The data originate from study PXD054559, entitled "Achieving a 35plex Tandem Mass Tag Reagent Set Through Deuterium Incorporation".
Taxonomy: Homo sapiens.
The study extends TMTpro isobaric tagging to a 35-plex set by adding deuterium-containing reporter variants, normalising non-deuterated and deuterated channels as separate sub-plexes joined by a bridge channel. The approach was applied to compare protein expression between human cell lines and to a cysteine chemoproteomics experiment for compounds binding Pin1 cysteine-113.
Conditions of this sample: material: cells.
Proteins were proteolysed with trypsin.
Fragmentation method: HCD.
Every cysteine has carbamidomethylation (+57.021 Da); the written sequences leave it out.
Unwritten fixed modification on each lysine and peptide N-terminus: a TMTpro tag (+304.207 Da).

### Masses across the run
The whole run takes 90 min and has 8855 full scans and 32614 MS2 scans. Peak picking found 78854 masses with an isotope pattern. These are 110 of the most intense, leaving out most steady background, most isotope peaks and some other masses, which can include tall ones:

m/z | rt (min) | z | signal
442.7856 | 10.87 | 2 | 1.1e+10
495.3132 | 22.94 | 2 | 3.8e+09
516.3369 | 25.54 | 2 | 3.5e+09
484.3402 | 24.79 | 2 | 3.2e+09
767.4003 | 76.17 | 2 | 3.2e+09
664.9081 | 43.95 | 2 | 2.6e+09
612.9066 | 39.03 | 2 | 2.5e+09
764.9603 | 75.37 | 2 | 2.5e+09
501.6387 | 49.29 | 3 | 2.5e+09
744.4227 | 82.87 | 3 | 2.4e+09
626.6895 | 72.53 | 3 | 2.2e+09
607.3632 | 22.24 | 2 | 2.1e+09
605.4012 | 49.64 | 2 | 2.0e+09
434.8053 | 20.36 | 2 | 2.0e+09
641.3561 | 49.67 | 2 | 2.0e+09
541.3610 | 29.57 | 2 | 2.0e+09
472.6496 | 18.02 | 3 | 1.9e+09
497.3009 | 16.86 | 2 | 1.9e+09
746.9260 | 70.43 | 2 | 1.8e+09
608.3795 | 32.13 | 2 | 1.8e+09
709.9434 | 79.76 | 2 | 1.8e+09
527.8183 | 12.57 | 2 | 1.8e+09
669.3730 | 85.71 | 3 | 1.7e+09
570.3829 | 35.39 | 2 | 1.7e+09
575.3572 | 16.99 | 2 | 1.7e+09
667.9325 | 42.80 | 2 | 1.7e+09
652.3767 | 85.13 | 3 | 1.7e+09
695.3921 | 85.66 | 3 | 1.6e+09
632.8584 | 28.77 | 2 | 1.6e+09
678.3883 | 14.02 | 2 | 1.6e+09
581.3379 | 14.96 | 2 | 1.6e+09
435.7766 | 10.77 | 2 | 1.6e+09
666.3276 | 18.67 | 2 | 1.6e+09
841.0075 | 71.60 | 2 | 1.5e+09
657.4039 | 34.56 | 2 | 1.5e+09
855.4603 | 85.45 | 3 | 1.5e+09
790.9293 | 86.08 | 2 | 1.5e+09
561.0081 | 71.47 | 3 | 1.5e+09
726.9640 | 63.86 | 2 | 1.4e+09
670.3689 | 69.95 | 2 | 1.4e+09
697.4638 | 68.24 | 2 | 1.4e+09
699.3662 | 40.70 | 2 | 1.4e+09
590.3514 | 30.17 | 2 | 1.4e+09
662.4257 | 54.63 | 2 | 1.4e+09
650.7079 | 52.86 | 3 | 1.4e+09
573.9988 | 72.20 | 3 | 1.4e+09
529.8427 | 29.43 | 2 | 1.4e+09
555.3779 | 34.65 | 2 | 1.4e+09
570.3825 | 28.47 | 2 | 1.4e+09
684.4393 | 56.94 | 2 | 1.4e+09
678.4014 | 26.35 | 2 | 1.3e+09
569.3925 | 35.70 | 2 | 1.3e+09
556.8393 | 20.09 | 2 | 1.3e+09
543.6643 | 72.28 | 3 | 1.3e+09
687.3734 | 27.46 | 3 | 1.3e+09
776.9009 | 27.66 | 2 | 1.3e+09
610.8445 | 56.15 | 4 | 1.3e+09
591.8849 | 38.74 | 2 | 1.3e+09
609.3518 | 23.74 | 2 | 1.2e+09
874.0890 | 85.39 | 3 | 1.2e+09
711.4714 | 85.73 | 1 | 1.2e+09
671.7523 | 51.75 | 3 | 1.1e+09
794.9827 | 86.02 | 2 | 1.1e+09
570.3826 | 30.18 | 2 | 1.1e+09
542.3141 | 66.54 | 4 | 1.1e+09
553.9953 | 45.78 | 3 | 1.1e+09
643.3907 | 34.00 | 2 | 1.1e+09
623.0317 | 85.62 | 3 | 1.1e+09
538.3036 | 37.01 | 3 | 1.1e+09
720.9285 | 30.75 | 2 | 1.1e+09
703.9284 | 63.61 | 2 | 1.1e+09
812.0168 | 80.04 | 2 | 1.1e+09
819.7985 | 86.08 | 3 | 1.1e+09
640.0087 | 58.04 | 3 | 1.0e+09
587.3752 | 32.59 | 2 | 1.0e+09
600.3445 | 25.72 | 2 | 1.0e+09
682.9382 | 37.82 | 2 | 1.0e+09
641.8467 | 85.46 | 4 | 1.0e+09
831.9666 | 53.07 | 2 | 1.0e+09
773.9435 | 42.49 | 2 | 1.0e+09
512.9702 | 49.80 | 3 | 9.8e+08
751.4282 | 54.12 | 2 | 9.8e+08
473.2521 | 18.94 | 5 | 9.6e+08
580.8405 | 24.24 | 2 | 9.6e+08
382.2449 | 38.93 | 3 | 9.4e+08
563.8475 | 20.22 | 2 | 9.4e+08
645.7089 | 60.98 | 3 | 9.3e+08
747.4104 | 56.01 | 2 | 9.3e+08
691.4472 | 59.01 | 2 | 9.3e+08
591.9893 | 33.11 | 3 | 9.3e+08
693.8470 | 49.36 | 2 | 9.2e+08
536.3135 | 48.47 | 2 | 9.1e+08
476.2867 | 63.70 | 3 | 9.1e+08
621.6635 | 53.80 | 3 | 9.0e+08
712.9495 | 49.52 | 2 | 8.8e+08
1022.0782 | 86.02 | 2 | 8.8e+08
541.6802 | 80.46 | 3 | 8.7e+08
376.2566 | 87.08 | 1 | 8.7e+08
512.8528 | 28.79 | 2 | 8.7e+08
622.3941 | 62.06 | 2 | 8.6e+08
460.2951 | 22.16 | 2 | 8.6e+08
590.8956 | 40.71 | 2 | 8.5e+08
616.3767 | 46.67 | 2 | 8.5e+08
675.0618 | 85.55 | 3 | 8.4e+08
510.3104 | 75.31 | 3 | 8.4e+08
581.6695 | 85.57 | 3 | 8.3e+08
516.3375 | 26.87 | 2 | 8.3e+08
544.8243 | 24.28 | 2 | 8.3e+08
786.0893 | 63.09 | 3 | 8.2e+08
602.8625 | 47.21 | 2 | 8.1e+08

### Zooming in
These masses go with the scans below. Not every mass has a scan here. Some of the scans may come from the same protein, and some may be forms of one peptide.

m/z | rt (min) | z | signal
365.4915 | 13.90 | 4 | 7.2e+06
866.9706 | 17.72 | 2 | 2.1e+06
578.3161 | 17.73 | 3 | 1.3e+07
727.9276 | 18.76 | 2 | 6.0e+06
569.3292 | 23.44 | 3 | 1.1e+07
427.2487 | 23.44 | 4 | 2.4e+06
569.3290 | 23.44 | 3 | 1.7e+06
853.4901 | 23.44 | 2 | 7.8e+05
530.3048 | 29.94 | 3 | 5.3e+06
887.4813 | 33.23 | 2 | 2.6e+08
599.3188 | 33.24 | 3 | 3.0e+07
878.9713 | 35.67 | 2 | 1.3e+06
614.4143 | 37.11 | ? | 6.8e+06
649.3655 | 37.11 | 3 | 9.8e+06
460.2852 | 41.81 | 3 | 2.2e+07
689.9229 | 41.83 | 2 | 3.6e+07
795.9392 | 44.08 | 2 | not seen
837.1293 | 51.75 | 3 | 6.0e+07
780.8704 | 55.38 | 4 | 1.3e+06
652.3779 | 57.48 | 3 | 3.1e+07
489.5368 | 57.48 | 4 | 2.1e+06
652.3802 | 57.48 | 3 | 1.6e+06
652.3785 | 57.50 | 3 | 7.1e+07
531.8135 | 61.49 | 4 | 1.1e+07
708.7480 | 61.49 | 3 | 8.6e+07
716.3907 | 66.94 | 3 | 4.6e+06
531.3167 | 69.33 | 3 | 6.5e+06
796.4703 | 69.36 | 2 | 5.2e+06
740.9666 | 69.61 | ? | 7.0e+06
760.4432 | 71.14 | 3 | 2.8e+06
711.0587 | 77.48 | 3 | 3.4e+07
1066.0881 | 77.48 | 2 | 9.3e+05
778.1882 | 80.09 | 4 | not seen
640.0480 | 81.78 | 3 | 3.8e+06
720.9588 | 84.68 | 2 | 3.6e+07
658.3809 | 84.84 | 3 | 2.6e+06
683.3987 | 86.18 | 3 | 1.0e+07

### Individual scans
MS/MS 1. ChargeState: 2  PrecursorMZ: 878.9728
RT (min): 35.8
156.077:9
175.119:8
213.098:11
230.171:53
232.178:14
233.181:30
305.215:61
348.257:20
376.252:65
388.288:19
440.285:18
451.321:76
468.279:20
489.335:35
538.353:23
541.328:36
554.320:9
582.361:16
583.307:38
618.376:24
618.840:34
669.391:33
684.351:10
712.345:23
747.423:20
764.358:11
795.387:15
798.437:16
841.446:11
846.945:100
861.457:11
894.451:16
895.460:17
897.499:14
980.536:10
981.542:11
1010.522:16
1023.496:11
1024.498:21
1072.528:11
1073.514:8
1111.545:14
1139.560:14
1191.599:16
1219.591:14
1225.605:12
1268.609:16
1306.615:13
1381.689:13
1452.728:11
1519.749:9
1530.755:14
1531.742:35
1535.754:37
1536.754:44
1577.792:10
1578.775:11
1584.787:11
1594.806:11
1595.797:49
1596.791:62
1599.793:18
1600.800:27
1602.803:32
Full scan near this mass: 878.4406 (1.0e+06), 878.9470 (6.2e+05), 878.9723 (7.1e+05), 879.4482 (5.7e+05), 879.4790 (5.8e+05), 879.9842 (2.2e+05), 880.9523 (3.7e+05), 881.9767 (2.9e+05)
Peak assignments: 451.321 (y1), 538.353 (y2), 1010.522 (y6), 1139.560 (y7), 1268.609 (y8), 1381.689 (y9), 376.252 (b1), 489.335 (b2), 618.376 (b3), 747.423 (b4), 861.457 (b5), 1072.528 (b7), 1219.591 (b8), 1306.615 (b9), 348.257 (a1), 1191.599 (a8), 305.215 (cleaved tag)
Candidate: AIEENNN[-17.0265]FSK
Match probability: 0.35
Other contenders: AIEENN[-17.0265]NFSK (prob. 0.35); none of these (prob. 0.30)
The doubt is over which residue is modified.
Protein: Stathmin (STMN1, P16949) (or a close relative), if the peptide is right

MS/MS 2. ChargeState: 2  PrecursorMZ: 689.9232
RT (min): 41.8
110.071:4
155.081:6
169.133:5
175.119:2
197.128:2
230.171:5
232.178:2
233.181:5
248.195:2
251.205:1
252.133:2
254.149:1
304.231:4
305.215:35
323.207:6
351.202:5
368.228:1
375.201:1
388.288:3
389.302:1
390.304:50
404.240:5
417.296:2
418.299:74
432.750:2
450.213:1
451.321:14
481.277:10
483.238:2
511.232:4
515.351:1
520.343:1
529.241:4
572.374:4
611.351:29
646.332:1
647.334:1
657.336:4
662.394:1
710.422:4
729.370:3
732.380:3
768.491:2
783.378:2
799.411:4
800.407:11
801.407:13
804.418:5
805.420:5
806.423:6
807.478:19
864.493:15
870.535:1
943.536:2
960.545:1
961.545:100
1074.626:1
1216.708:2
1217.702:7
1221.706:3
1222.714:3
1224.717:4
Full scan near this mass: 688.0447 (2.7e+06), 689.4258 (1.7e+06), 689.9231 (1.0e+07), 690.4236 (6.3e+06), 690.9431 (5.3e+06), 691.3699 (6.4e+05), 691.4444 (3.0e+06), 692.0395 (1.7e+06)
Peak assignments: 451.321 (y1), 611.351 (y2), 710.422 (y3), 807.478 (y4), 404.240 (y4(2+)), 864.493 (y5), 432.750 (y5(2+)), 961.545 (y6), 481.277 (y6(2+)), 418.299 (b1), 515.351 (b2), 572.374 (b3), 768.491 (b5), 390.304 (a1), 155.081 (int PG), 169.133 (int PV-CO), 197.128 (int PV), 252.133 (int PGP), 254.149 (int GPV), 351.202 (int PGPV), 511.232 (int PGPVC), 305.215 (cleaved tag)
Candidate: IPGPVCK
Match probability: 0.99
Protein: Ribosome biogenesis protein BRX1 homolog (BRIX1, Q8TDN6)

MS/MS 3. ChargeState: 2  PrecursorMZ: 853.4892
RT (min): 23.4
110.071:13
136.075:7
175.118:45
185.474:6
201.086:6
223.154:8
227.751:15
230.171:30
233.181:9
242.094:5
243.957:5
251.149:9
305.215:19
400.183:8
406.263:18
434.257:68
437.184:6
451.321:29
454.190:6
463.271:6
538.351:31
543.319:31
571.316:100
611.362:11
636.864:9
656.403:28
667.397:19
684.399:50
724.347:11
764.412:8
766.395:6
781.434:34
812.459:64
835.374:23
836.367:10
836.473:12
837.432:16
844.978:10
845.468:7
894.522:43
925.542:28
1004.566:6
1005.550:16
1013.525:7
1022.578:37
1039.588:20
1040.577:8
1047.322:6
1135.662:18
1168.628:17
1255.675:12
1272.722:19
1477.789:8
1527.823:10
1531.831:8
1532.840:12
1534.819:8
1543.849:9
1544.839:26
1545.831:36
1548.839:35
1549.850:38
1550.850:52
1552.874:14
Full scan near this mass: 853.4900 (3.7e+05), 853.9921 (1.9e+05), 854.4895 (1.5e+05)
Peak assignments: 451.321 (y1), 538.351 (y2), 667.397 (y3), 781.434 (y4), 894.522 (y5), 1022.578 (y6), 1135.662 (y7), 1272.722 (y8), 636.864 (y8(2+)), 434.257 (b1), 571.316 (b2), 684.399 (b3), 812.459 (b4), 925.542 (b5), 463.271 (b5(2+)), 1039.588 (b6), 1168.628 (b7), 764.412 (y4-NH3), 1004.566 (y6-H2O), 1005.550 (y6-NH3), 406.263 (a1), 543.319 (a2), 656.403 (a3), 844.978 (precursor-NH3(2+)), 223.154 (int HI-CO), 251.149 (int HI), 110.071 (H immonium), 305.215 (cleaved tag)
Candidate: EHIQLNESK
Match probability: 0.99
Protein: Glycogen debranching enzyme (AGL, P35573)

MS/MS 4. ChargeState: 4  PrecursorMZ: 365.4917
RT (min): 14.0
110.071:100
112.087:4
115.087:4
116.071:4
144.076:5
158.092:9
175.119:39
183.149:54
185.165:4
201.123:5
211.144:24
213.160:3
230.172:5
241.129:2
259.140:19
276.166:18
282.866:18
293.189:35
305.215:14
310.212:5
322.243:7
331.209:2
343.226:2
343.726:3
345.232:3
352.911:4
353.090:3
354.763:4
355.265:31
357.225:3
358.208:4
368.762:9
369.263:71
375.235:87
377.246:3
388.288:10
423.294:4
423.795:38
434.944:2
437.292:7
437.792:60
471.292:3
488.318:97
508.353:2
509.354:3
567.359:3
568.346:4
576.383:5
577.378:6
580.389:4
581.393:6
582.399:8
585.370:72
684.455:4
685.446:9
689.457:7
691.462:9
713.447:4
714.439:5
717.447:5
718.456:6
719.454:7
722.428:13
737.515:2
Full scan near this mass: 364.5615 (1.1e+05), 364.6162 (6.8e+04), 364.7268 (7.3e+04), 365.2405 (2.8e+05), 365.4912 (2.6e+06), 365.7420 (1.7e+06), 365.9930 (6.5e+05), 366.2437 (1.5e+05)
Peak assignments: 175.119 (y1), 276.166 (y2), 375.235 (y3), 488.318 (y4), 585.370 (y5), 293.189 (y5(2+)), 722.428 (y6), 737.515 (b1), 369.263 (b1(2+)), 437.792 (b2(2+)), 158.092 (y1-NH3), 259.140 (y2-NH3), 357.225 (y3-H2O), 358.208 (y3-NH3), 471.292 (y4-NH3), 567.359 (y5-H2O), 568.346 (y5-NH3), 183.149 (int PL-CO), 185.165 (int LV-CO), 201.123 (int VT), 211.144 (int PL), 213.160 (int LV), 310.212 (int PLV), 110.071 (H immonium), 112.087 (R-NH3 immonium), 305.215 (cleaved tag)
Candidate: KHPLVTR
Match probability: 0.99
Protein: Glycogen debranching enzyme (AGL, P35573)

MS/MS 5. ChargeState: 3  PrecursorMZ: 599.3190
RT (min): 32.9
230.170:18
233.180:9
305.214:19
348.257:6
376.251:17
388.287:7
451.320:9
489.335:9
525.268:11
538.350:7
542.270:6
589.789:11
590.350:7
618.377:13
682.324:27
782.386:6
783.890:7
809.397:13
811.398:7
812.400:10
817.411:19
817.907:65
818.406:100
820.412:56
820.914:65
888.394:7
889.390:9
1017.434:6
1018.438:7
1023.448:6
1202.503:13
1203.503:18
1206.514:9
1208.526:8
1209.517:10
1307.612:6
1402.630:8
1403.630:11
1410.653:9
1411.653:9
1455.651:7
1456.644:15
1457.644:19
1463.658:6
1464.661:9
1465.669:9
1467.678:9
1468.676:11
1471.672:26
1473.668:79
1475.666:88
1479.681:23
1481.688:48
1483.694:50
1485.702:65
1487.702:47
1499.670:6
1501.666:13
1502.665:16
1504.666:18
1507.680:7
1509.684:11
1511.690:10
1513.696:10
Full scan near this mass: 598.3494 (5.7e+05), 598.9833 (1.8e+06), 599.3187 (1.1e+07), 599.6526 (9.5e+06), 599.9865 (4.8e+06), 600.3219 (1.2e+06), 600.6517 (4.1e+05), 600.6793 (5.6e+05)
Peak assignments: 451.320 (y1), 538.350 (y2), 589.789 (y7(2+)), 1307.612 (y8), 376.251 (b1), 489.335 (b2), 618.377 (b3), 348.257 (a1), 305.214 (cleaved tag)
Candidate: AIEENNNFSK with a sodium ion in place of a proton (+21.982 Da); the site is not settled
Match probability: 0.25
Other contenders: none of these (prob. 0.75)
Protein: Stathmin (STMN1, P16949) (or a close relative), if the peptide is right

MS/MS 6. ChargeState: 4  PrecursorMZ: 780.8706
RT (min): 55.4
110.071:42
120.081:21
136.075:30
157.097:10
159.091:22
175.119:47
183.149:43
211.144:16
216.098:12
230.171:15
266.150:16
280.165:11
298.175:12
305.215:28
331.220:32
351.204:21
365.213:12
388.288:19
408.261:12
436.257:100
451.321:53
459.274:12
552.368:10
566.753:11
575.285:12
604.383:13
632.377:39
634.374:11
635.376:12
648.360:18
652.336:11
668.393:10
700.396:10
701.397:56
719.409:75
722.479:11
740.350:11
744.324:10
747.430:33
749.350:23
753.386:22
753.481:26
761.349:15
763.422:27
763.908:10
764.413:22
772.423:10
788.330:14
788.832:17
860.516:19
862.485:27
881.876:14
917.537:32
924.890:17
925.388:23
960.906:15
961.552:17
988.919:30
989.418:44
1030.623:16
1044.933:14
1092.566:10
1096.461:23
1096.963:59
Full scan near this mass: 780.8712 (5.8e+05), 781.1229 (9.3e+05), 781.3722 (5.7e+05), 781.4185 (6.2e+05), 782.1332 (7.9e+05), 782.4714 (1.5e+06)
Peak assignments: 175.119 (y1), 331.220 (y2), 575.285 (y4), 761.349 (y6), 566.753 (y9(2+)), 788.330 (y13(2+)), 924.890 (y15(2+)), 988.919 (y17(2+)), 1096.461 (y19(2+)), 436.257 (b1), 632.377 (b3), 719.409 (b4), 744.324 (y6-NH3), 701.397 (b4-H2O), 408.261 (a1), 604.383 (a3), 216.098 (int GAS), 280.165 (int SPI-H2O), 298.175 (int SPI), 159.091 (W immonium), 305.215 (cleaved tag), 788.832 (y13(2+) M+1), 925.388 (y15(2+) M+1), 989.418 (y17(2+) M+1), 1096.963 (y19(2+) M+1)
Candidate: MPVSPISQGASWAQEDQQDADEDRR
Match probability: 0.99
Protein: Mixed lineage kinase domain-like protein (MLKL, Q8NB16)

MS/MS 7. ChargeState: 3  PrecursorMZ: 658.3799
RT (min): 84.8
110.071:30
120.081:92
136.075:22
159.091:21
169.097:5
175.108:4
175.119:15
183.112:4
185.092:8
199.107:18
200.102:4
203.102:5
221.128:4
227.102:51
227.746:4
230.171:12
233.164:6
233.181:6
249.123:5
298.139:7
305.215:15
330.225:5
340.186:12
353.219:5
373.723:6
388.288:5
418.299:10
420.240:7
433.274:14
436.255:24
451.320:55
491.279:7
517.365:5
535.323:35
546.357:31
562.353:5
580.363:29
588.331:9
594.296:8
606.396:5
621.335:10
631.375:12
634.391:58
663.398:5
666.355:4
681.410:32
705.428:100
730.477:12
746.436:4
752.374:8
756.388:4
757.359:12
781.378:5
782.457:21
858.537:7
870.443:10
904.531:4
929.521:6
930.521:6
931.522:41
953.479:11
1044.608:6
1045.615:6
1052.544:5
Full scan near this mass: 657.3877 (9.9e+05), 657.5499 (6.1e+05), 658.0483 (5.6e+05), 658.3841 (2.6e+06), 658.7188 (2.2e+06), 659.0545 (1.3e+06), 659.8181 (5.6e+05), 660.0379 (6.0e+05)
Peak assignments: 451.320 (y1), 580.363 (y2), 681.410 (y3), 782.457 (y4), 929.521 (y5), 436.255 (b1), 535.323 (b2), 634.391 (b3), 705.428 (b4), 931.522 (b6), 1044.608 (b7), 562.353 (y2-H2O), 663.398 (y3-H2O), 606.396 (a3), 169.097 (int AP), 175.108 (int TT-CO), 185.092 (int TT-H2O), 199.107 (int PE-CO), 203.102 (int TT), 221.128 (int FT-CO), 227.102 (int PE), 249.123 (int FT), 298.139 (int APE), 340.186 (int PEL), 120.081 (F immonium), 305.215 (cleaved tag), 930.521 (y5 M+1), 1045.615 (b7 M+1)
Candidate: MVVAPELFTTEK
Match probability: 0.99
Protein: Glycogen debranching enzyme (AGL, P35573)

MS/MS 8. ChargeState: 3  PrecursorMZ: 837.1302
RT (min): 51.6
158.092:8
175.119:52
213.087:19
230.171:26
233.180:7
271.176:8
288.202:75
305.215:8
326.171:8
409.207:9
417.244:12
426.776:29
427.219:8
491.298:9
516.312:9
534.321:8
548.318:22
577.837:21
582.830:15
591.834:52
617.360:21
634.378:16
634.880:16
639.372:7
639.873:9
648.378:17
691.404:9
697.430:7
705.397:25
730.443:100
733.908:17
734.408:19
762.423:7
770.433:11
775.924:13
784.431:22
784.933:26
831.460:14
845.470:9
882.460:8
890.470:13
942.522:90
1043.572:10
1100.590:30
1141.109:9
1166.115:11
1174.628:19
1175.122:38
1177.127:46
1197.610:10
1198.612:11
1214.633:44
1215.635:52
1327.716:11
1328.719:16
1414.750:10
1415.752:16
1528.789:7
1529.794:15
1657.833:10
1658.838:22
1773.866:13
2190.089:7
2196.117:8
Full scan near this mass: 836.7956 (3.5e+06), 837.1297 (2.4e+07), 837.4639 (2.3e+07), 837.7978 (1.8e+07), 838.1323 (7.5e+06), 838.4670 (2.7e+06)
Peak assignments: 175.119 (y1), 288.202 (y2), 417.244 (y3), 516.312 (y4), 617.360 (y5), 730.443 (y6), 845.470 (y7), 942.522 (y8), 1043.572 (y9), 1100.590 (y10), 1214.633 (y11), 1327.716 (y12), 1414.750 (y13), 1528.789 (y14), 1657.833 (y15), 426.776 (b2(2+)), 491.298 (b3(2+)), 548.318 (b4(2+)), 591.834 (b5(2+)), 648.378 (b6(2+)), 705.397 (b7(2+)), 733.908 (b8(2+)), 784.431 (b9(2+)), 890.470 (b11(2+)), 158.092 (y1-NH3), 271.176 (y2-NH3), 1197.610 (y11-NH3), 582.830 (b5-H2O(2+)), 639.372 (b6-H2O(2+)), 775.924 (b9-NH3(2+)), 831.460 (precursor-NH3(3+)), 213.087 (int PD), 326.171 (int PDI), 427.219 (int TPDI), 305.215 (cleaved tag), 639.873 (b6-H2O(2+) M+1), 734.408 (b8(2+) M+1), 784.933 (b9(2+) M+1), 1198.612 (y11-NH3 M+1), 1215.635 (y11 M+1), 1328.719 (y12 M+1), 1415.752 (y13 M+1)
Candidate: KDENSINGTPDITVEIR
Match probability: 0.99
Protein: Glycogen debranching enzyme (AGL, P35573)

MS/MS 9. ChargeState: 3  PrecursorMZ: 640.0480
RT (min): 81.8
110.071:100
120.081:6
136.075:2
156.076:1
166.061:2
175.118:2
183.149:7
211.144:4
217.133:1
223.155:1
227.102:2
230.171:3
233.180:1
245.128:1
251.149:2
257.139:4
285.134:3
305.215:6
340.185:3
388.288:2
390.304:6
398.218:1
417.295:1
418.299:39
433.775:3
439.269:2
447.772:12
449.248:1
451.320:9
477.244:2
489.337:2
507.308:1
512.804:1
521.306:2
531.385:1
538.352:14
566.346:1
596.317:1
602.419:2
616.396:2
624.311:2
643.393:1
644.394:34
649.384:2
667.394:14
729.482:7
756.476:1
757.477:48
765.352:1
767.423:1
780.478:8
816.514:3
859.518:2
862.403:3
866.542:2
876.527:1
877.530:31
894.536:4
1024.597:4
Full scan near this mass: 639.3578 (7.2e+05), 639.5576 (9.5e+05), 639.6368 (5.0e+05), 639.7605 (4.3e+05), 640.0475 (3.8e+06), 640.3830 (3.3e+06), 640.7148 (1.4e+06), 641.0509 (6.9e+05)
Peak assignments: 451.320 (y1), 538.352 (y2), 667.394 (y3), 780.478 (y4), 877.530 (y5), 439.269 (y5(2+)), 1024.597 (y6), 512.804 (y6(2+)), 418.299 (b1), 644.394 (b3), 757.477 (b4), 894.536 (b5), 447.772 (b5(2+)), 521.306 (b6(2+)), 649.384 (y3-H2O), 859.518 (y5-H2O), 876.527 (b5-H2O), 390.304 (a1), 616.396 (a3), 729.482 (a4), 866.542 (a5), 183.149 (int PL-CO), 211.144 (int PL), 217.133 (int FP-CO), 223.155 (int IH-CO), 227.102 (int PE), 245.128 (int FP), 251.149 (int IH), 257.139 (int HF-CO), 285.134 (int HF), 340.185 (int PEI), 398.218 (int IHF), 477.244 (int PEIH), 624.311 (int PEIHF), 110.071 (H immonium), 120.081 (F immonium), 305.215 (cleaved tag)
Candidate: IPEIHFPLESK
Match probability: 0.99
Protein: DENN domain-containing protein 3 (DENND3, A2RUS2)
Apparently also in the isolation window: AILVDLEPGTMDSVR, charge 3, m/z 640.68; its peaks: 175.118 (y1), 489.337 (b2), 602.419 (b3), 765.352 (y7), 816.514 (b5), 862.403 (y8)

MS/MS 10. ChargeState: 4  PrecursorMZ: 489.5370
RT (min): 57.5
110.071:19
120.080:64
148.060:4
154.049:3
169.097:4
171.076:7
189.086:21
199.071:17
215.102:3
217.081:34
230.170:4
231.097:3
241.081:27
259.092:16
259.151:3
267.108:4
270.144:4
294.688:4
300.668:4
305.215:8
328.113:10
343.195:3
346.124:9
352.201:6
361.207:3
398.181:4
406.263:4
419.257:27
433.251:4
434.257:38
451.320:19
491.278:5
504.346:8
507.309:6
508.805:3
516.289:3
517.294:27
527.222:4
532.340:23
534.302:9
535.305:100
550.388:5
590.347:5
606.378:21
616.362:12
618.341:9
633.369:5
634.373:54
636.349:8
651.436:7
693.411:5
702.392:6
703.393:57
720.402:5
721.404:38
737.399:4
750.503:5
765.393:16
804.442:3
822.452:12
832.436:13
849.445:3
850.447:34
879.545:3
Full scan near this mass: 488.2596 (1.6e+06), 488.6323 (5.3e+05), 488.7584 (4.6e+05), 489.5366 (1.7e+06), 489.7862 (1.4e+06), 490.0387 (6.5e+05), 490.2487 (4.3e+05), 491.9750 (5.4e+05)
Peak assignments: 451.320 (y1), 550.388 (y2), 651.436 (y3), 750.503 (y4), 879.545 (y5), 508.805 (y6(2+)), 419.257 (b1), 532.340 (b2), 703.393 (y9-H2O(2+)), 504.346 (a2), 398.181 (int PYH), 527.222 (int PYHE), 110.071 (H immonium), 120.080 (F immonium), 305.215 (cleaved tag)
Candidate: NIFPYHEVTVK
Match probability: 0.99
Protein: Glycogen debranching enzyme (AGL, P35573)

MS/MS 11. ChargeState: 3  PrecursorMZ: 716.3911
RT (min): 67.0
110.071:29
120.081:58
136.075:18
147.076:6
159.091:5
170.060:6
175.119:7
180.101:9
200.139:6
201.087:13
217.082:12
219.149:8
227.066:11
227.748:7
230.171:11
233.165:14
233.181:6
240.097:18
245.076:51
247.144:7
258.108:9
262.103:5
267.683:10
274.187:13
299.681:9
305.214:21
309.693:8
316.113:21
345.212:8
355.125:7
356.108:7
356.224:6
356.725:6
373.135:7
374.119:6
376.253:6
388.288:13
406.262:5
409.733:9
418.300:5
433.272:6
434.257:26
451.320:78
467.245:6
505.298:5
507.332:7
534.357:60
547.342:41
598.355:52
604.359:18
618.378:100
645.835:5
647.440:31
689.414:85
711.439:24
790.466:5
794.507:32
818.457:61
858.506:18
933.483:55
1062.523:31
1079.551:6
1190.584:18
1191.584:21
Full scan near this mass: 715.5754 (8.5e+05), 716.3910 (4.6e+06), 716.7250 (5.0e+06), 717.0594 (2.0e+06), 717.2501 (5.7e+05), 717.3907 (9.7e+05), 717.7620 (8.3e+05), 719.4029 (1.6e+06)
Peak assignments: 451.320 (y1), 598.355 (y2), 299.681 (y2(2+)), 711.439 (y3), 356.224 (y3(2+)), 858.506 (y4), 434.257 (b1), 547.342 (b2), 618.378 (b3), 689.414 (b4), 818.457 (b5), 933.483 (b6), 1062.523 (b7), 1190.584 (b8), 534.357 (y2-CH4SO), 267.683 (y2-CH4SO(2+)), 647.440 (y3-CH4SO), 794.507 (y4-CH4SO), 406.262 (a1), 790.466 (a5), 201.087 (int AE), 217.082 (int ED-CO), 219.149 (int VF-CO), 227.066 (int ED-H2O), 240.097 (int EQ-H2O), 245.076 (int ED), 247.144 (int VF), 258.108 (int EQ), 316.113 (int AED), 355.125 (int DEQ-H2O), 356.108 (int EDE-H2O), 373.135 (int DEQ), 374.119 (int EDE), 120.081 (F immonium), 305.214 (cleaved tag), 1191.584 (b8 M+1)
Candidate: ELAAEDEQVFLM[+15.9949]K
Match probability: 0.99
Protein: Cytoplasmic dynein 1 light intermediate chain 2 (DYNC1LI2, O43237)

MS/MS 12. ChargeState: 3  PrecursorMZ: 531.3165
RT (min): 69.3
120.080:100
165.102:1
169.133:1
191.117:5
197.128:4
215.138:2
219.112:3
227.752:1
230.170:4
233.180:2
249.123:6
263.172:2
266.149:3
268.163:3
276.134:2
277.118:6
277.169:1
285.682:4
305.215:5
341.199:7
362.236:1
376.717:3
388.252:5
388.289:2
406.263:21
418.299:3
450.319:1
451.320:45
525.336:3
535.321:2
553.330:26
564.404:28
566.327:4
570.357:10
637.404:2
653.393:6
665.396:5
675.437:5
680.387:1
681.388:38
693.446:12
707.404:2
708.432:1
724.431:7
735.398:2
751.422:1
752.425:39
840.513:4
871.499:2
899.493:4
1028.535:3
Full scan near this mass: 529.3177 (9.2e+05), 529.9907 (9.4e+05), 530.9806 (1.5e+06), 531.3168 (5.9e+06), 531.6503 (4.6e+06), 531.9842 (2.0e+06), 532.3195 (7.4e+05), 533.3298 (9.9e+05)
Peak assignments: 451.320 (y1), 564.404 (y2), 693.446 (y3), 840.513 (y4), 406.263 (b1), 553.330 (b2), 681.388 (b3), 752.425 (b4), 899.493 (b5), 1028.535 (b6), 675.437 (y3-H2O), 535.321 (b2-H2O), 735.398 (b4-NH3), 525.336 (a2), 653.393 (a3), 724.431 (a4), 871.499 (a5), 191.117 (int AF-CO), 219.112 (int AF), 249.123 (int FE-CO), 276.134 (int FQ), 277.118 (int FE), 120.080 (F immonium), 305.215 (cleaved tag)
Candidate: TFQAFELK
Match probability: 0.99
Protein: Zinc finger C3H1 domain-containing protein (ZFC3H1, O60293)

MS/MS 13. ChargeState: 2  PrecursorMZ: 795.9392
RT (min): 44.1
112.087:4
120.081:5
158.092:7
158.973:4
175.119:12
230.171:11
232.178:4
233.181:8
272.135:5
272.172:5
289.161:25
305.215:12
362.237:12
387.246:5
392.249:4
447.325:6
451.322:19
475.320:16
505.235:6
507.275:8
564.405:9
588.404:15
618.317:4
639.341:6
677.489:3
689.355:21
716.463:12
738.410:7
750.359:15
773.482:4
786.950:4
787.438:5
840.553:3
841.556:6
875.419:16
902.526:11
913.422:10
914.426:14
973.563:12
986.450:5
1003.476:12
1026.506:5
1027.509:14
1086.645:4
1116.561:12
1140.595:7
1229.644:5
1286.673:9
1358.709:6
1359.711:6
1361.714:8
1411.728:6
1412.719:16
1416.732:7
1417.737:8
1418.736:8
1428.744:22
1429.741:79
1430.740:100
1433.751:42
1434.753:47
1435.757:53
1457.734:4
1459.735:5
Peak assignments: 175.119 (y1), 289.161 (y3), 505.235 (y5), 618.317 (y6), 689.355 (y7), 875.419 (y9), 1003.476 (y10), 1116.561 (y11), 1229.644 (y12), 362.237 (b1), 475.320 (b2), 588.404 (b3), 716.463 (b4), 773.482 (b5), 902.526 (b6), 973.563 (b7), 1086.645 (b8), 158.092 (y1-NH3), 272.135 (y3-NH3), 986.450 (y10-NH3), 447.325 (a2), 112.087 (R-NH3 immonium), 305.215 (cleaved tag)
Candidate: GLLQGEALSEGGR
Match probability: 0.99
Protein: Caskin-2 (CASKIN2, Q8WXE0)
Apparently also in the isolation window: SDQDYILK, charge 2, m/z 795.46; its peaks: 451.322 (y1), 507.275 (b2), 564.405 (y2), 677.489 (y3), 750.359 (b4), 840.553 (y4), 913.422 (b5), 1026.506 (b6)

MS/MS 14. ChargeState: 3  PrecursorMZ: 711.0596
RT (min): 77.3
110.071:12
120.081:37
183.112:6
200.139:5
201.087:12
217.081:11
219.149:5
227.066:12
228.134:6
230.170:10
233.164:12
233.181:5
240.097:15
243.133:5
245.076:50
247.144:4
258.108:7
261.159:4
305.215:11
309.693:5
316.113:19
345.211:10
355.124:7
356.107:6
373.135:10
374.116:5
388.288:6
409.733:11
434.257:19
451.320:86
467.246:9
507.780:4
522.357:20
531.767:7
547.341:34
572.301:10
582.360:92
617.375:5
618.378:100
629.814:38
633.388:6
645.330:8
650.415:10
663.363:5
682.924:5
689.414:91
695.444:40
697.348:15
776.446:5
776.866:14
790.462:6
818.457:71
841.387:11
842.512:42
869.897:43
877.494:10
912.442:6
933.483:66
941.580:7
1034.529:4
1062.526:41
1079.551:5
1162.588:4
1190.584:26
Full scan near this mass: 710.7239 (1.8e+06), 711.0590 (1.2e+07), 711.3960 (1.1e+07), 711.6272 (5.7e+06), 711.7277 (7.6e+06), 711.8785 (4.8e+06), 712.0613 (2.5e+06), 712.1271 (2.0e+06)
Relative to scan 11, the neutral mass is about 15.99 Da lighter. Recurring here: that scan's b2, b3, b4, b5, b6, b7, b8 and y1. Moved by the same mass: that scan's y2 to 582.360, y3 to 695.444, y4 to 842.512.
Peak assignments: 451.320 (y1), 582.360 (y2), 695.444 (y3), 842.512 (y4), 941.580 (y5), 434.257 (b1), 547.341 (b2), 618.378 (b3), 689.414 (b4), 818.457 (b5), 933.483 (b6), 1062.526 (b7), 1190.584 (b8), 790.462 (a5), 1034.529 (a7), 1162.588 (a8), 200.139 (int QV-CO), 201.087 (int AE), 217.081 (int ED-CO), 219.149 (int VF-CO), 227.066 (int ED-H2O), 228.134 (int QV), 233.164 (int FL-CO), 240.097 (int EQ-H2O), 245.076 (int ED), 247.144 (int VF), 258.108 (int EQ), 261.159 (int FL), 316.113 (int AED), 355.124 (int DEQ-H2O), 356.107 (int EDE-H2O), 373.135 (int DEQ), 374.116 (int EDE), 120.081 (F immonium), 305.215 (cleaved tag)
Candidate: ELAAEDEQVFLMK
Match probability: 0.99
Protein: Cytoplasmic dynein 1 light intermediate chain 2 (DYNC1LI2, O43237)

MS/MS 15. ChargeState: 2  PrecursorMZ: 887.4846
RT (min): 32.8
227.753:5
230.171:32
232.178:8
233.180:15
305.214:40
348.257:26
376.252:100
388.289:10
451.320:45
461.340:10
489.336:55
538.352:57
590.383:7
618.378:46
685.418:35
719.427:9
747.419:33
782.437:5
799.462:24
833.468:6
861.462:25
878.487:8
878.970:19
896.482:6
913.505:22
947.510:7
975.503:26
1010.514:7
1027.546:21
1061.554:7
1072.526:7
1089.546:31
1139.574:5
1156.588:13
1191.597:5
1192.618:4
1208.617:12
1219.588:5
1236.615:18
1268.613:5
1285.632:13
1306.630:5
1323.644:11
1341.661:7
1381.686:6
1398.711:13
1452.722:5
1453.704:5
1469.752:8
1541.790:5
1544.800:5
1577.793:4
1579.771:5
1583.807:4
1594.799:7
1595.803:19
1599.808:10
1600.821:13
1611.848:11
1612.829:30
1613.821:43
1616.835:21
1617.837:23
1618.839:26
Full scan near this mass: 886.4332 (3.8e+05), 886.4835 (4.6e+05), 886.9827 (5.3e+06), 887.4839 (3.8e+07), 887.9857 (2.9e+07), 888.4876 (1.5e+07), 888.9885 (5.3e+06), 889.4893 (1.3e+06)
Peak assignments: 451.320 (y1), 538.352 (y2), 685.418 (y3), 799.462 (y4), 913.505 (y5), 1027.546 (y6), 1156.588 (y7), 1285.632 (y8), 1398.711 (y9), 376.252 (b1), 489.336 (b2), 618.378 (b3), 747.419 (b4), 861.462 (b5), 975.503 (b6), 1089.546 (b7), 1236.615 (b8), 1323.644 (b9), 782.437 (y4-NH3), 896.482 (y5-NH3), 1010.514 (y6-NH3), 1268.613 (y8-NH3), 1381.686 (y9-NH3), 1072.526 (b7-NH3), 1219.588 (b8-NH3), 1306.630 (b9-NH3), 348.257 (a1), 461.340 (a2), 590.383 (a3), 719.427 (a4), 833.468 (a5), 947.510 (a6), 1061.554 (a7), 1208.617 (a8), 878.970 (precursor-NH3(2+)), 305.214 (cleaved tag)
Candidate: AIEENNNFSK
Match probability: 0.60
Other contenders: ALEENNNFSK (prob. 0.35)
The I/L forms fit the peaks equally well.
Protein: Stathmin (STMN1, P16949) (or a close relative)

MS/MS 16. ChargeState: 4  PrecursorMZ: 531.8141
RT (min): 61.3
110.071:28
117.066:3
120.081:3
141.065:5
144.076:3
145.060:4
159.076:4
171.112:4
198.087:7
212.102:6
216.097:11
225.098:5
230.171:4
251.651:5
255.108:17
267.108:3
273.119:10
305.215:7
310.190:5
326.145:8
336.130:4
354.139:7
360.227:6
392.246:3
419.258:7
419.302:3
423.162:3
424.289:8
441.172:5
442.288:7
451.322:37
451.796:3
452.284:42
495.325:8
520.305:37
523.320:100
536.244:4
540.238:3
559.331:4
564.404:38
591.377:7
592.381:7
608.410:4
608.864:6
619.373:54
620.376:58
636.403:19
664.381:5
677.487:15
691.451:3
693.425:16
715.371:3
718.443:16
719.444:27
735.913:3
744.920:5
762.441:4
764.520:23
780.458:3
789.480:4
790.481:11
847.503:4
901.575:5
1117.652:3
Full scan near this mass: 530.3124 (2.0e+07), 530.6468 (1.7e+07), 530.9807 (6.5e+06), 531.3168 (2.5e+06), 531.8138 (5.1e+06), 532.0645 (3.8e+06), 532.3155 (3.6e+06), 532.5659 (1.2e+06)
Peak assignments: 451.322 (y1), 564.404 (y2), 677.487 (y3), 764.520 (y4), 901.575 (y5), 1117.652 (y7), 559.331 (y7(2+)), 608.864 (y8(2+)), 744.920 (y11(2+)), 452.284 (b1), 523.320 (b2), 636.403 (b3), 693.425 (b4), 780.458 (b5), 442.288 (y5-H2O(2+)), 664.381 (y9-NH3(2+)), 735.913 (y11-H2O(2+)), 762.441 (b5-H2O), 715.371 (b11-H2O(2+)), 424.289 (a1), 495.325 (a2), 608.410 (a3), 117.066 (int GS-CO), 145.060 (int GS), 171.112 (int IG), 198.087 (int SQ-H2O), 216.097 (int SQ), 225.098 (int HS), 255.108 (int GSQ-H2O), 267.108 (int EH), 273.119 (int GSQ), 336.130 (int SEH-H2O), 354.139 (int SEH), 441.172 (int SEHS), 110.071 (H immonium), 120.081 (F immonium), 305.215 (cleaved tag)
Candidate: FAIGSQVSEHSIIK
Match probability: 0.99
Protein: DNA replication licensing factor MCM5 (MCM5, P33992)

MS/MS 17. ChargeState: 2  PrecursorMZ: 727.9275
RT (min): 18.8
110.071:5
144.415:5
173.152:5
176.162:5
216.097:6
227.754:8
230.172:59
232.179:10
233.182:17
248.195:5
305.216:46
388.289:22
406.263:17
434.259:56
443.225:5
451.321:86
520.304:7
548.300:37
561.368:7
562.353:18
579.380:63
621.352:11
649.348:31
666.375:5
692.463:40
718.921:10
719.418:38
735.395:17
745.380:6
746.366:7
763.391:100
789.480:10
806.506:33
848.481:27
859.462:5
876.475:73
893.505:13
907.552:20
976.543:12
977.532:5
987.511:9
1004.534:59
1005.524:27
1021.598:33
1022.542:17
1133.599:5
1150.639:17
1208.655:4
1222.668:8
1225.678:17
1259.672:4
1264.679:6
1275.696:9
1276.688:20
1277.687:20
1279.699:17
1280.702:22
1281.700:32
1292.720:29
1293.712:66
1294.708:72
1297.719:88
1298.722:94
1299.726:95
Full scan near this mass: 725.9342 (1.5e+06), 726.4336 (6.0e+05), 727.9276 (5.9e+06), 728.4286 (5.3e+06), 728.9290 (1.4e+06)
Peak assignments: 451.321 (y1), 579.380 (y2), 692.463 (y3), 806.506 (y4), 907.552 (y5), 1021.598 (y6), 434.259 (b1), 548.300 (b2), 649.348 (b3), 763.391 (b4), 876.475 (b5), 1004.534 (b6), 561.368 (y2-H2O), 562.353 (y2-NH3), 789.480 (y4-NH3), 745.380 (b4-H2O), 746.366 (b4-NH3), 987.511 (b6-NH3), 406.263 (a1), 520.304 (a2), 621.352 (a3), 735.395 (a4), 848.481 (a5), 976.543 (a6), 718.921 (precursor-H2O(2+)), 719.418 (precursor-NH3(2+)), 216.097 (int NT), 443.225 (int NTNL), 305.216 (cleaved tag)
Candidate: ENTNLQK
Match probability: 0.99
Protein: Epidermal growth factor receptor substrate 15 (EPS15, P42566)

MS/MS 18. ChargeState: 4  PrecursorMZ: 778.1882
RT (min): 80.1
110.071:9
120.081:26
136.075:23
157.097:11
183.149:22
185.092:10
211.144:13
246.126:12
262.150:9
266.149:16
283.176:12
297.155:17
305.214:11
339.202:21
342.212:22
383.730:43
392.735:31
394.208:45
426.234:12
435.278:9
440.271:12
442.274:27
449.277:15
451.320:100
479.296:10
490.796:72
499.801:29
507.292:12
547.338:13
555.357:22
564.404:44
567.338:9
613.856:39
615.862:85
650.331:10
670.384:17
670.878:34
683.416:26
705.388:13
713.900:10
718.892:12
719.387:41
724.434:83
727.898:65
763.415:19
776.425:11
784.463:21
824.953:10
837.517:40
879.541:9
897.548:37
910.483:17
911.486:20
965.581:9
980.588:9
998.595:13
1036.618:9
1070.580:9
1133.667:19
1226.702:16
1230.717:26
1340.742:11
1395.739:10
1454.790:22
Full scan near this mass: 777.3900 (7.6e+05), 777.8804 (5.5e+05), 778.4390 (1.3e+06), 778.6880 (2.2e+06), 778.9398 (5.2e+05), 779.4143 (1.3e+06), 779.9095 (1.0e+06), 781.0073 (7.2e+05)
Peak assignments: 451.320 (y1), 564.404 (y2), 724.434 (y3), 837.517 (y4), 965.581 (y5), 1036.618 (y6), 1133.667 (y7), 567.338 (y7(2+)), 1230.717 (y8), 615.862 (y8(2+)), 442.274 (b1), 555.357 (b2), 683.416 (b3), 342.212 (b3(2+)), 784.463 (b4), 392.735 (b4(2+)), 897.548 (b5), 449.277 (b5(2+)), 998.595 (b6), 499.801 (b6(2+)), 1226.702 (b8), 613.856 (b8(2+)), 1340.742 (b9), 670.878 (b9(2+)), 1454.790 (b10), 727.898 (b10(2+)), 776.425 (b11(2+)), 383.730 (b4-H2O(2+)), 879.541 (b5-H2O), 440.271 (b5-H2O(2+)), 980.588 (b6-H2O), 490.796 (b6-H2O(2+)), 547.338 (b7-H2O(2+)), 718.892 (b10-H2O(2+)), 719.387 (b10-NH3(2+)), 157.097 (int SP-CO), 183.149 (int PL-CO), 185.092 (int SP), 211.144 (int PL), 266.149 (int PPA), 297.155 (int PAQ), 339.202 (int PLQ), 394.208 (int PPAQ), 426.234 (int PLQS), 507.292 (int PPAQI), 110.071 (H immonium), 305.214 (cleaved tag)
Candidate: HLQTITLDNNPLQSPPAQICIK
Match probability: 0.99
Protein: DISP complex protein LRCH3 (LRCH3, Q96II8)

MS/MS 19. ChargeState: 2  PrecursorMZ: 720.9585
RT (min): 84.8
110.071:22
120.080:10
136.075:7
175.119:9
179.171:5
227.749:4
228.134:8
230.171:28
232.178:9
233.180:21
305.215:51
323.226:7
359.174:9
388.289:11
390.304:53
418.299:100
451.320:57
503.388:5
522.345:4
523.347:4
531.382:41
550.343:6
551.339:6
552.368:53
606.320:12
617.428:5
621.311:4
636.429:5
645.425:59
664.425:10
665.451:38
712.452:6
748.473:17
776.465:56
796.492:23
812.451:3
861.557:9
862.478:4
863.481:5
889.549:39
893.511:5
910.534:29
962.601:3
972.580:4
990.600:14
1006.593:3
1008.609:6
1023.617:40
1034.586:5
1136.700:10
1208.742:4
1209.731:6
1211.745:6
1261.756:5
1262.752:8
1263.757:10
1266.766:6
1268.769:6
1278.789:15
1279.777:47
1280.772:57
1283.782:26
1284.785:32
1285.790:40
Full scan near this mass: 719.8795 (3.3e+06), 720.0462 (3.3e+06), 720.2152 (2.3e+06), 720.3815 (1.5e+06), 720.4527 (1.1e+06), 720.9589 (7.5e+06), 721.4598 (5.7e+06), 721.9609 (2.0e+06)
Peak assignments: 451.320 (y1), 552.368 (y2), 665.451 (y3), 796.492 (y4), 910.534 (y5), 1023.617 (y6), 418.299 (b1), 531.382 (b2), 645.425 (b3), 776.465 (b4), 889.549 (b5), 990.600 (b6), 893.511 (y5-NH3), 1006.593 (y6-NH3), 972.580 (b6-H2O), 390.304 (a1), 503.388 (a2), 617.428 (a3), 748.473 (a4), 861.557 (a5), 962.601 (a6), 712.452 (precursor-NH3(2+)), 228.134 (int LN), 359.174 (int LNM), 305.215 (cleaved tag)
Candidate: ILNMLTK
Match probability: 0.99
Protein: Transcription initiation factor TFIID subunit 2 (TAF2, Q6P1X5)

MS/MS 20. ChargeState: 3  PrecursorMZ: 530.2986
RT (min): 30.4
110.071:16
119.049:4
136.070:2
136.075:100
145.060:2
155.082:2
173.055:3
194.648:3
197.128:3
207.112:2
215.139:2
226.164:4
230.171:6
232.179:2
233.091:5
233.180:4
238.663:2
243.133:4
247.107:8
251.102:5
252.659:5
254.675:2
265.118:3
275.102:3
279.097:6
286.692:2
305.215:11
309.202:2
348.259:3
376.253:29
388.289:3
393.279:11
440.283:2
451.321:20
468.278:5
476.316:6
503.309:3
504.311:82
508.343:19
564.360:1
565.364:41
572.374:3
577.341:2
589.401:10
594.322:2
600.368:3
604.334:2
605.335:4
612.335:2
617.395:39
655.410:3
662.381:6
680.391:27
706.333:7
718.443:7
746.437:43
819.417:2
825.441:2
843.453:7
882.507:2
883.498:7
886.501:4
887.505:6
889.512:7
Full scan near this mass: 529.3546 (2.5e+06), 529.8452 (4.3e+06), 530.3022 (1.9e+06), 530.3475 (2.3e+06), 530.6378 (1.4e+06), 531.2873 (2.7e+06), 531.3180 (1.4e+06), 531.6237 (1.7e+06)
Peak assignments: 451.321 (y1), 226.164 (y1(2+)), 508.343 (y2), 254.675 (y2(2+)), 565.364 (y3), 680.391 (y4), 843.453 (y5), 376.253 (b1), 504.311 (b2), 617.395 (b3), 746.437 (b4), 662.381 (y4-H2O), 825.441 (y5-H2O), 600.368 (b3-NH3), 348.259 (a1), 476.316 (a2), 589.401 (a3), 718.443 (a4), 145.060 (int DG-CO), 173.055 (int DG), 215.139 (int LE-CO), 243.133 (int LE), 251.102 (int YD-CO), 279.097 (int YD), 136.075 (Y immonium), 305.215 (cleaved tag)
Candidate: AQLEYDGGK
Match probability: 0.99
Protein: FYVE, RhoGEF and PH domain-containing protein 4 (FGD4, Q96M96)

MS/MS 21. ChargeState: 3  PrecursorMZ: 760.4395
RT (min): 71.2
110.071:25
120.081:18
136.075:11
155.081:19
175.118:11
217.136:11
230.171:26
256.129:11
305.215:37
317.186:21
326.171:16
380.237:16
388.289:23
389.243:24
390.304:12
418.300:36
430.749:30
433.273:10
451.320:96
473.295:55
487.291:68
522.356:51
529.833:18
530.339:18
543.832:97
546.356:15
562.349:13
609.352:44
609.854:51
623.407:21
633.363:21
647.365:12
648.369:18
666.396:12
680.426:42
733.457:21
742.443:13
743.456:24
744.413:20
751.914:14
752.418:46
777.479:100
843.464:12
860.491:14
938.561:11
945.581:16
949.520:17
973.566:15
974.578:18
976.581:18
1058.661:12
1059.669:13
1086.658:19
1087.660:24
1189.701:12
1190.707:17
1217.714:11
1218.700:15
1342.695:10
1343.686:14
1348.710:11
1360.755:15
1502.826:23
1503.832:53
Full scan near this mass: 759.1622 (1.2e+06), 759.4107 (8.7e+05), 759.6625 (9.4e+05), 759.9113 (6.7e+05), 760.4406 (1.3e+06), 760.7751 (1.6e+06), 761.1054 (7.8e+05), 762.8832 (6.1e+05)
Peak assignments: 451.320 (y1), 522.356 (y2), 623.407 (y3), 680.426 (y4), 777.479 (y5), 389.243 (y5(2+)), 949.520 (y7), 633.363 (b3), 317.186 (b3(2+)), 860.491 (b5), 430.749 (b5(2+)), 973.566 (b6), 487.291 (b6(2+)), 1086.658 (b7), 543.832 (b7(2+)), 609.352 (b8(2+)), 1502.826 (b11), 751.914 (b11(2+)), 380.237 (y5-H2O(2+)), 843.464 (b5-NH3), 945.581 (a6), 1058.661 (a7), 155.081 (int PG), 256.129 (int PGT), 305.215 (cleaved tag), 609.854 (b8(2+) M+1), 1059.669 (a7 M+1), 1087.660 (b7 M+1)
Candidate: RGDINLLMLGDPGTAK
Match probability: 0.99
Protein: DNA replication licensing factor MCM5 (MCM5, P33992)

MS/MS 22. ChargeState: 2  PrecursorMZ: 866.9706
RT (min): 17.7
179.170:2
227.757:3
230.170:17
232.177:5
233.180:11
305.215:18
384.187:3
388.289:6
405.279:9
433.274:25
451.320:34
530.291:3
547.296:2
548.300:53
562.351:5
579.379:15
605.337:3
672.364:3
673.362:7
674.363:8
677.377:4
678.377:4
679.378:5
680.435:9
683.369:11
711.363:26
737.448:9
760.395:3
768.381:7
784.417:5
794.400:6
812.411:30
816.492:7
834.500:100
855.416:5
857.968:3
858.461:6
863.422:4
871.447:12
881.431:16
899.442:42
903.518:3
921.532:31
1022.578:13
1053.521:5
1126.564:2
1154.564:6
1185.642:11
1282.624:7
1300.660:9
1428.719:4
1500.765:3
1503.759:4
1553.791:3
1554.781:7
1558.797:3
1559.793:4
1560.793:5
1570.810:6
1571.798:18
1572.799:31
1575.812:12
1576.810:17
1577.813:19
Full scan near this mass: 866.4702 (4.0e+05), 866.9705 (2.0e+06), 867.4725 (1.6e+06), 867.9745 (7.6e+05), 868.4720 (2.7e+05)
Peak assignments: 451.320 (y1), 579.379 (y2), 737.448 (y4), 834.500 (y5), 921.532 (y6), 1022.578 (y7), 1185.642 (y8), 1300.660 (y9), 433.274 (b1), 548.300 (b2), 711.363 (b3), 812.411 (b4), 899.442 (b5), 1053.521 (b7), 1154.564 (b8), 1282.624 (b9), 562.351 (y2-NH3), 816.492 (y5-H2O), 903.518 (y6-H2O), 530.291 (b2-H2O), 794.400 (b4-H2O), 881.431 (b5-H2O), 405.279 (a1), 683.369 (a3), 784.417 (a4), 871.447 (a5), 1126.564 (a8), 857.968 (precursor-H2O(2+)), 858.461 (precursor-NH3(2+)), 384.187 (int PGTQ), 305.215 (cleaved tag)
Candidate: QDYTSPGTQK
Match probability: 0.99
Protein: Transcription initiation factor TFIID subunit 2 (TAF2, Q6P1X5)

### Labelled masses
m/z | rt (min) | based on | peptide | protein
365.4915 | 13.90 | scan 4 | KHPLVTR | AGL
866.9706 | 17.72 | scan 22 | QDYTSPGTQK | TAF2
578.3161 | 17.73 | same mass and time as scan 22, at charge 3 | QDYTSPGTQK | TAF2
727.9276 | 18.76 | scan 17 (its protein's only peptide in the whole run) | ENTNLQK | EPS15 (rests on one peptide)
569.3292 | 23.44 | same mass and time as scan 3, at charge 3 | EHIQLNESK | AGL
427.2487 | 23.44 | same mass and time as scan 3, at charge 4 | EHIQLNESK | AGL
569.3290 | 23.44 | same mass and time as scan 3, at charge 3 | EHIQLNESK | AGL
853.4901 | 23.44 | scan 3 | EHIQLNESK | AGL
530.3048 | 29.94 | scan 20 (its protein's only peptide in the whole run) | AQLEYDGGK | FGD4 (rests on one peptide)
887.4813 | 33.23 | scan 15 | AIEENNNFSK (I or L uncertain) | STMN1 (or a close relative)
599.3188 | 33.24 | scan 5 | AIEENNNFSK + a sodium ion in place of a proton (+21.982 Da) (site open) (only a guess) | STMN1 (or a close relative), if the peptide is right
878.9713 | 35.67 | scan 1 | AIEENNN[-17.0265]FSK (only a guess) | STMN1 (or a close relative), if the peptide is right
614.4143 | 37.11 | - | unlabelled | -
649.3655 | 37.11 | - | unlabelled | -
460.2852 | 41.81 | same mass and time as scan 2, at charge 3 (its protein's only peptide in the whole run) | IPGPVCK | BRIX1 (rests on one peptide)
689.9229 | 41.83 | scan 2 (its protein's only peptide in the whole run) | IPGPVCK | BRIX1 (rests on one peptide)
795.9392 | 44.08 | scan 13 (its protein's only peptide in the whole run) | GLLQGEALSEGGR | CASKIN2 (rests on one peptide)
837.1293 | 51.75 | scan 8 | KDENSINGTPDITVEIR | AGL
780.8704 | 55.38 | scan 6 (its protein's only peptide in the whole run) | MPVSPISQGASWAQEDQQDADEDRR | MLKL (rests on one peptide)
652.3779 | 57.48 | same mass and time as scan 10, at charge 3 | NIFPYHEVTVK | AGL
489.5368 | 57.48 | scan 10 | NIFPYHEVTVK | AGL
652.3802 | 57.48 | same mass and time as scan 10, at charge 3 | NIFPYHEVTVK | AGL
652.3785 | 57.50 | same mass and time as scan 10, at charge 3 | NIFPYHEVTVK | AGL
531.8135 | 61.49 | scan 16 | FAIGSQVSEHSIIK | MCM5
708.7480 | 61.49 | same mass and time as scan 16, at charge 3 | FAIGSQVSEHSIIK | MCM5
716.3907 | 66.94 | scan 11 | ELAAEDEQVFLM[+15.9949]K | DYNC1LI2
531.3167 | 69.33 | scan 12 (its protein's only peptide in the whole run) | TFQAFELK | ZFC3H1 (rests on one peptide)
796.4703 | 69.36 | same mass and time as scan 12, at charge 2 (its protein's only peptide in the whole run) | TFQAFELK | ZFC3H1 (rests on one peptide)
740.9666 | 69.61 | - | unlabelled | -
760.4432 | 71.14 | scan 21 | RGDINLLMLGDPGTAK | MCM5
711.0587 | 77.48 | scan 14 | ELAAEDEQVFLMK | DYNC1LI2
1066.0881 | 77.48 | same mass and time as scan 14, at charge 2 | ELAAEDEQVFLMK | DYNC1LI2
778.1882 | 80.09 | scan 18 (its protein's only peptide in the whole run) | HLQTITLDNNPLQSPPAQICIK | LRCH3 (rests on one peptide)
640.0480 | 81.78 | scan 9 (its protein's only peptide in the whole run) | IPEIHFPLESK | DENND3 (rests on one peptide)
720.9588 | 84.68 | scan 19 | ILNMLTK | TAF2
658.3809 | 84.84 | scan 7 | MVVAPELFTTEK | AGL
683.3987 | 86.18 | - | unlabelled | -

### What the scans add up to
- Scans 3, 4, 7, 8 and 10: 5 peptides of Glycogen debranching enzyme (AGL, P35573). These scans cover residues 422-428, 791-816, 1304-1314 and 1385-1396 of its 1532 residues.
- Scans 16 and 21: 2 peptides of DNA replication licensing factor MCM5 (MCM5, P33992). These scans cover residues 372-387 and 683-696 of its 734 residues.
- Scans 19 and 22: 2 peptides of Transcription initiation factor TFIID subunit 2 (TAF2, Q6P1X5). These scans cover residues 550-559 and 926-932 of its 1199 residues.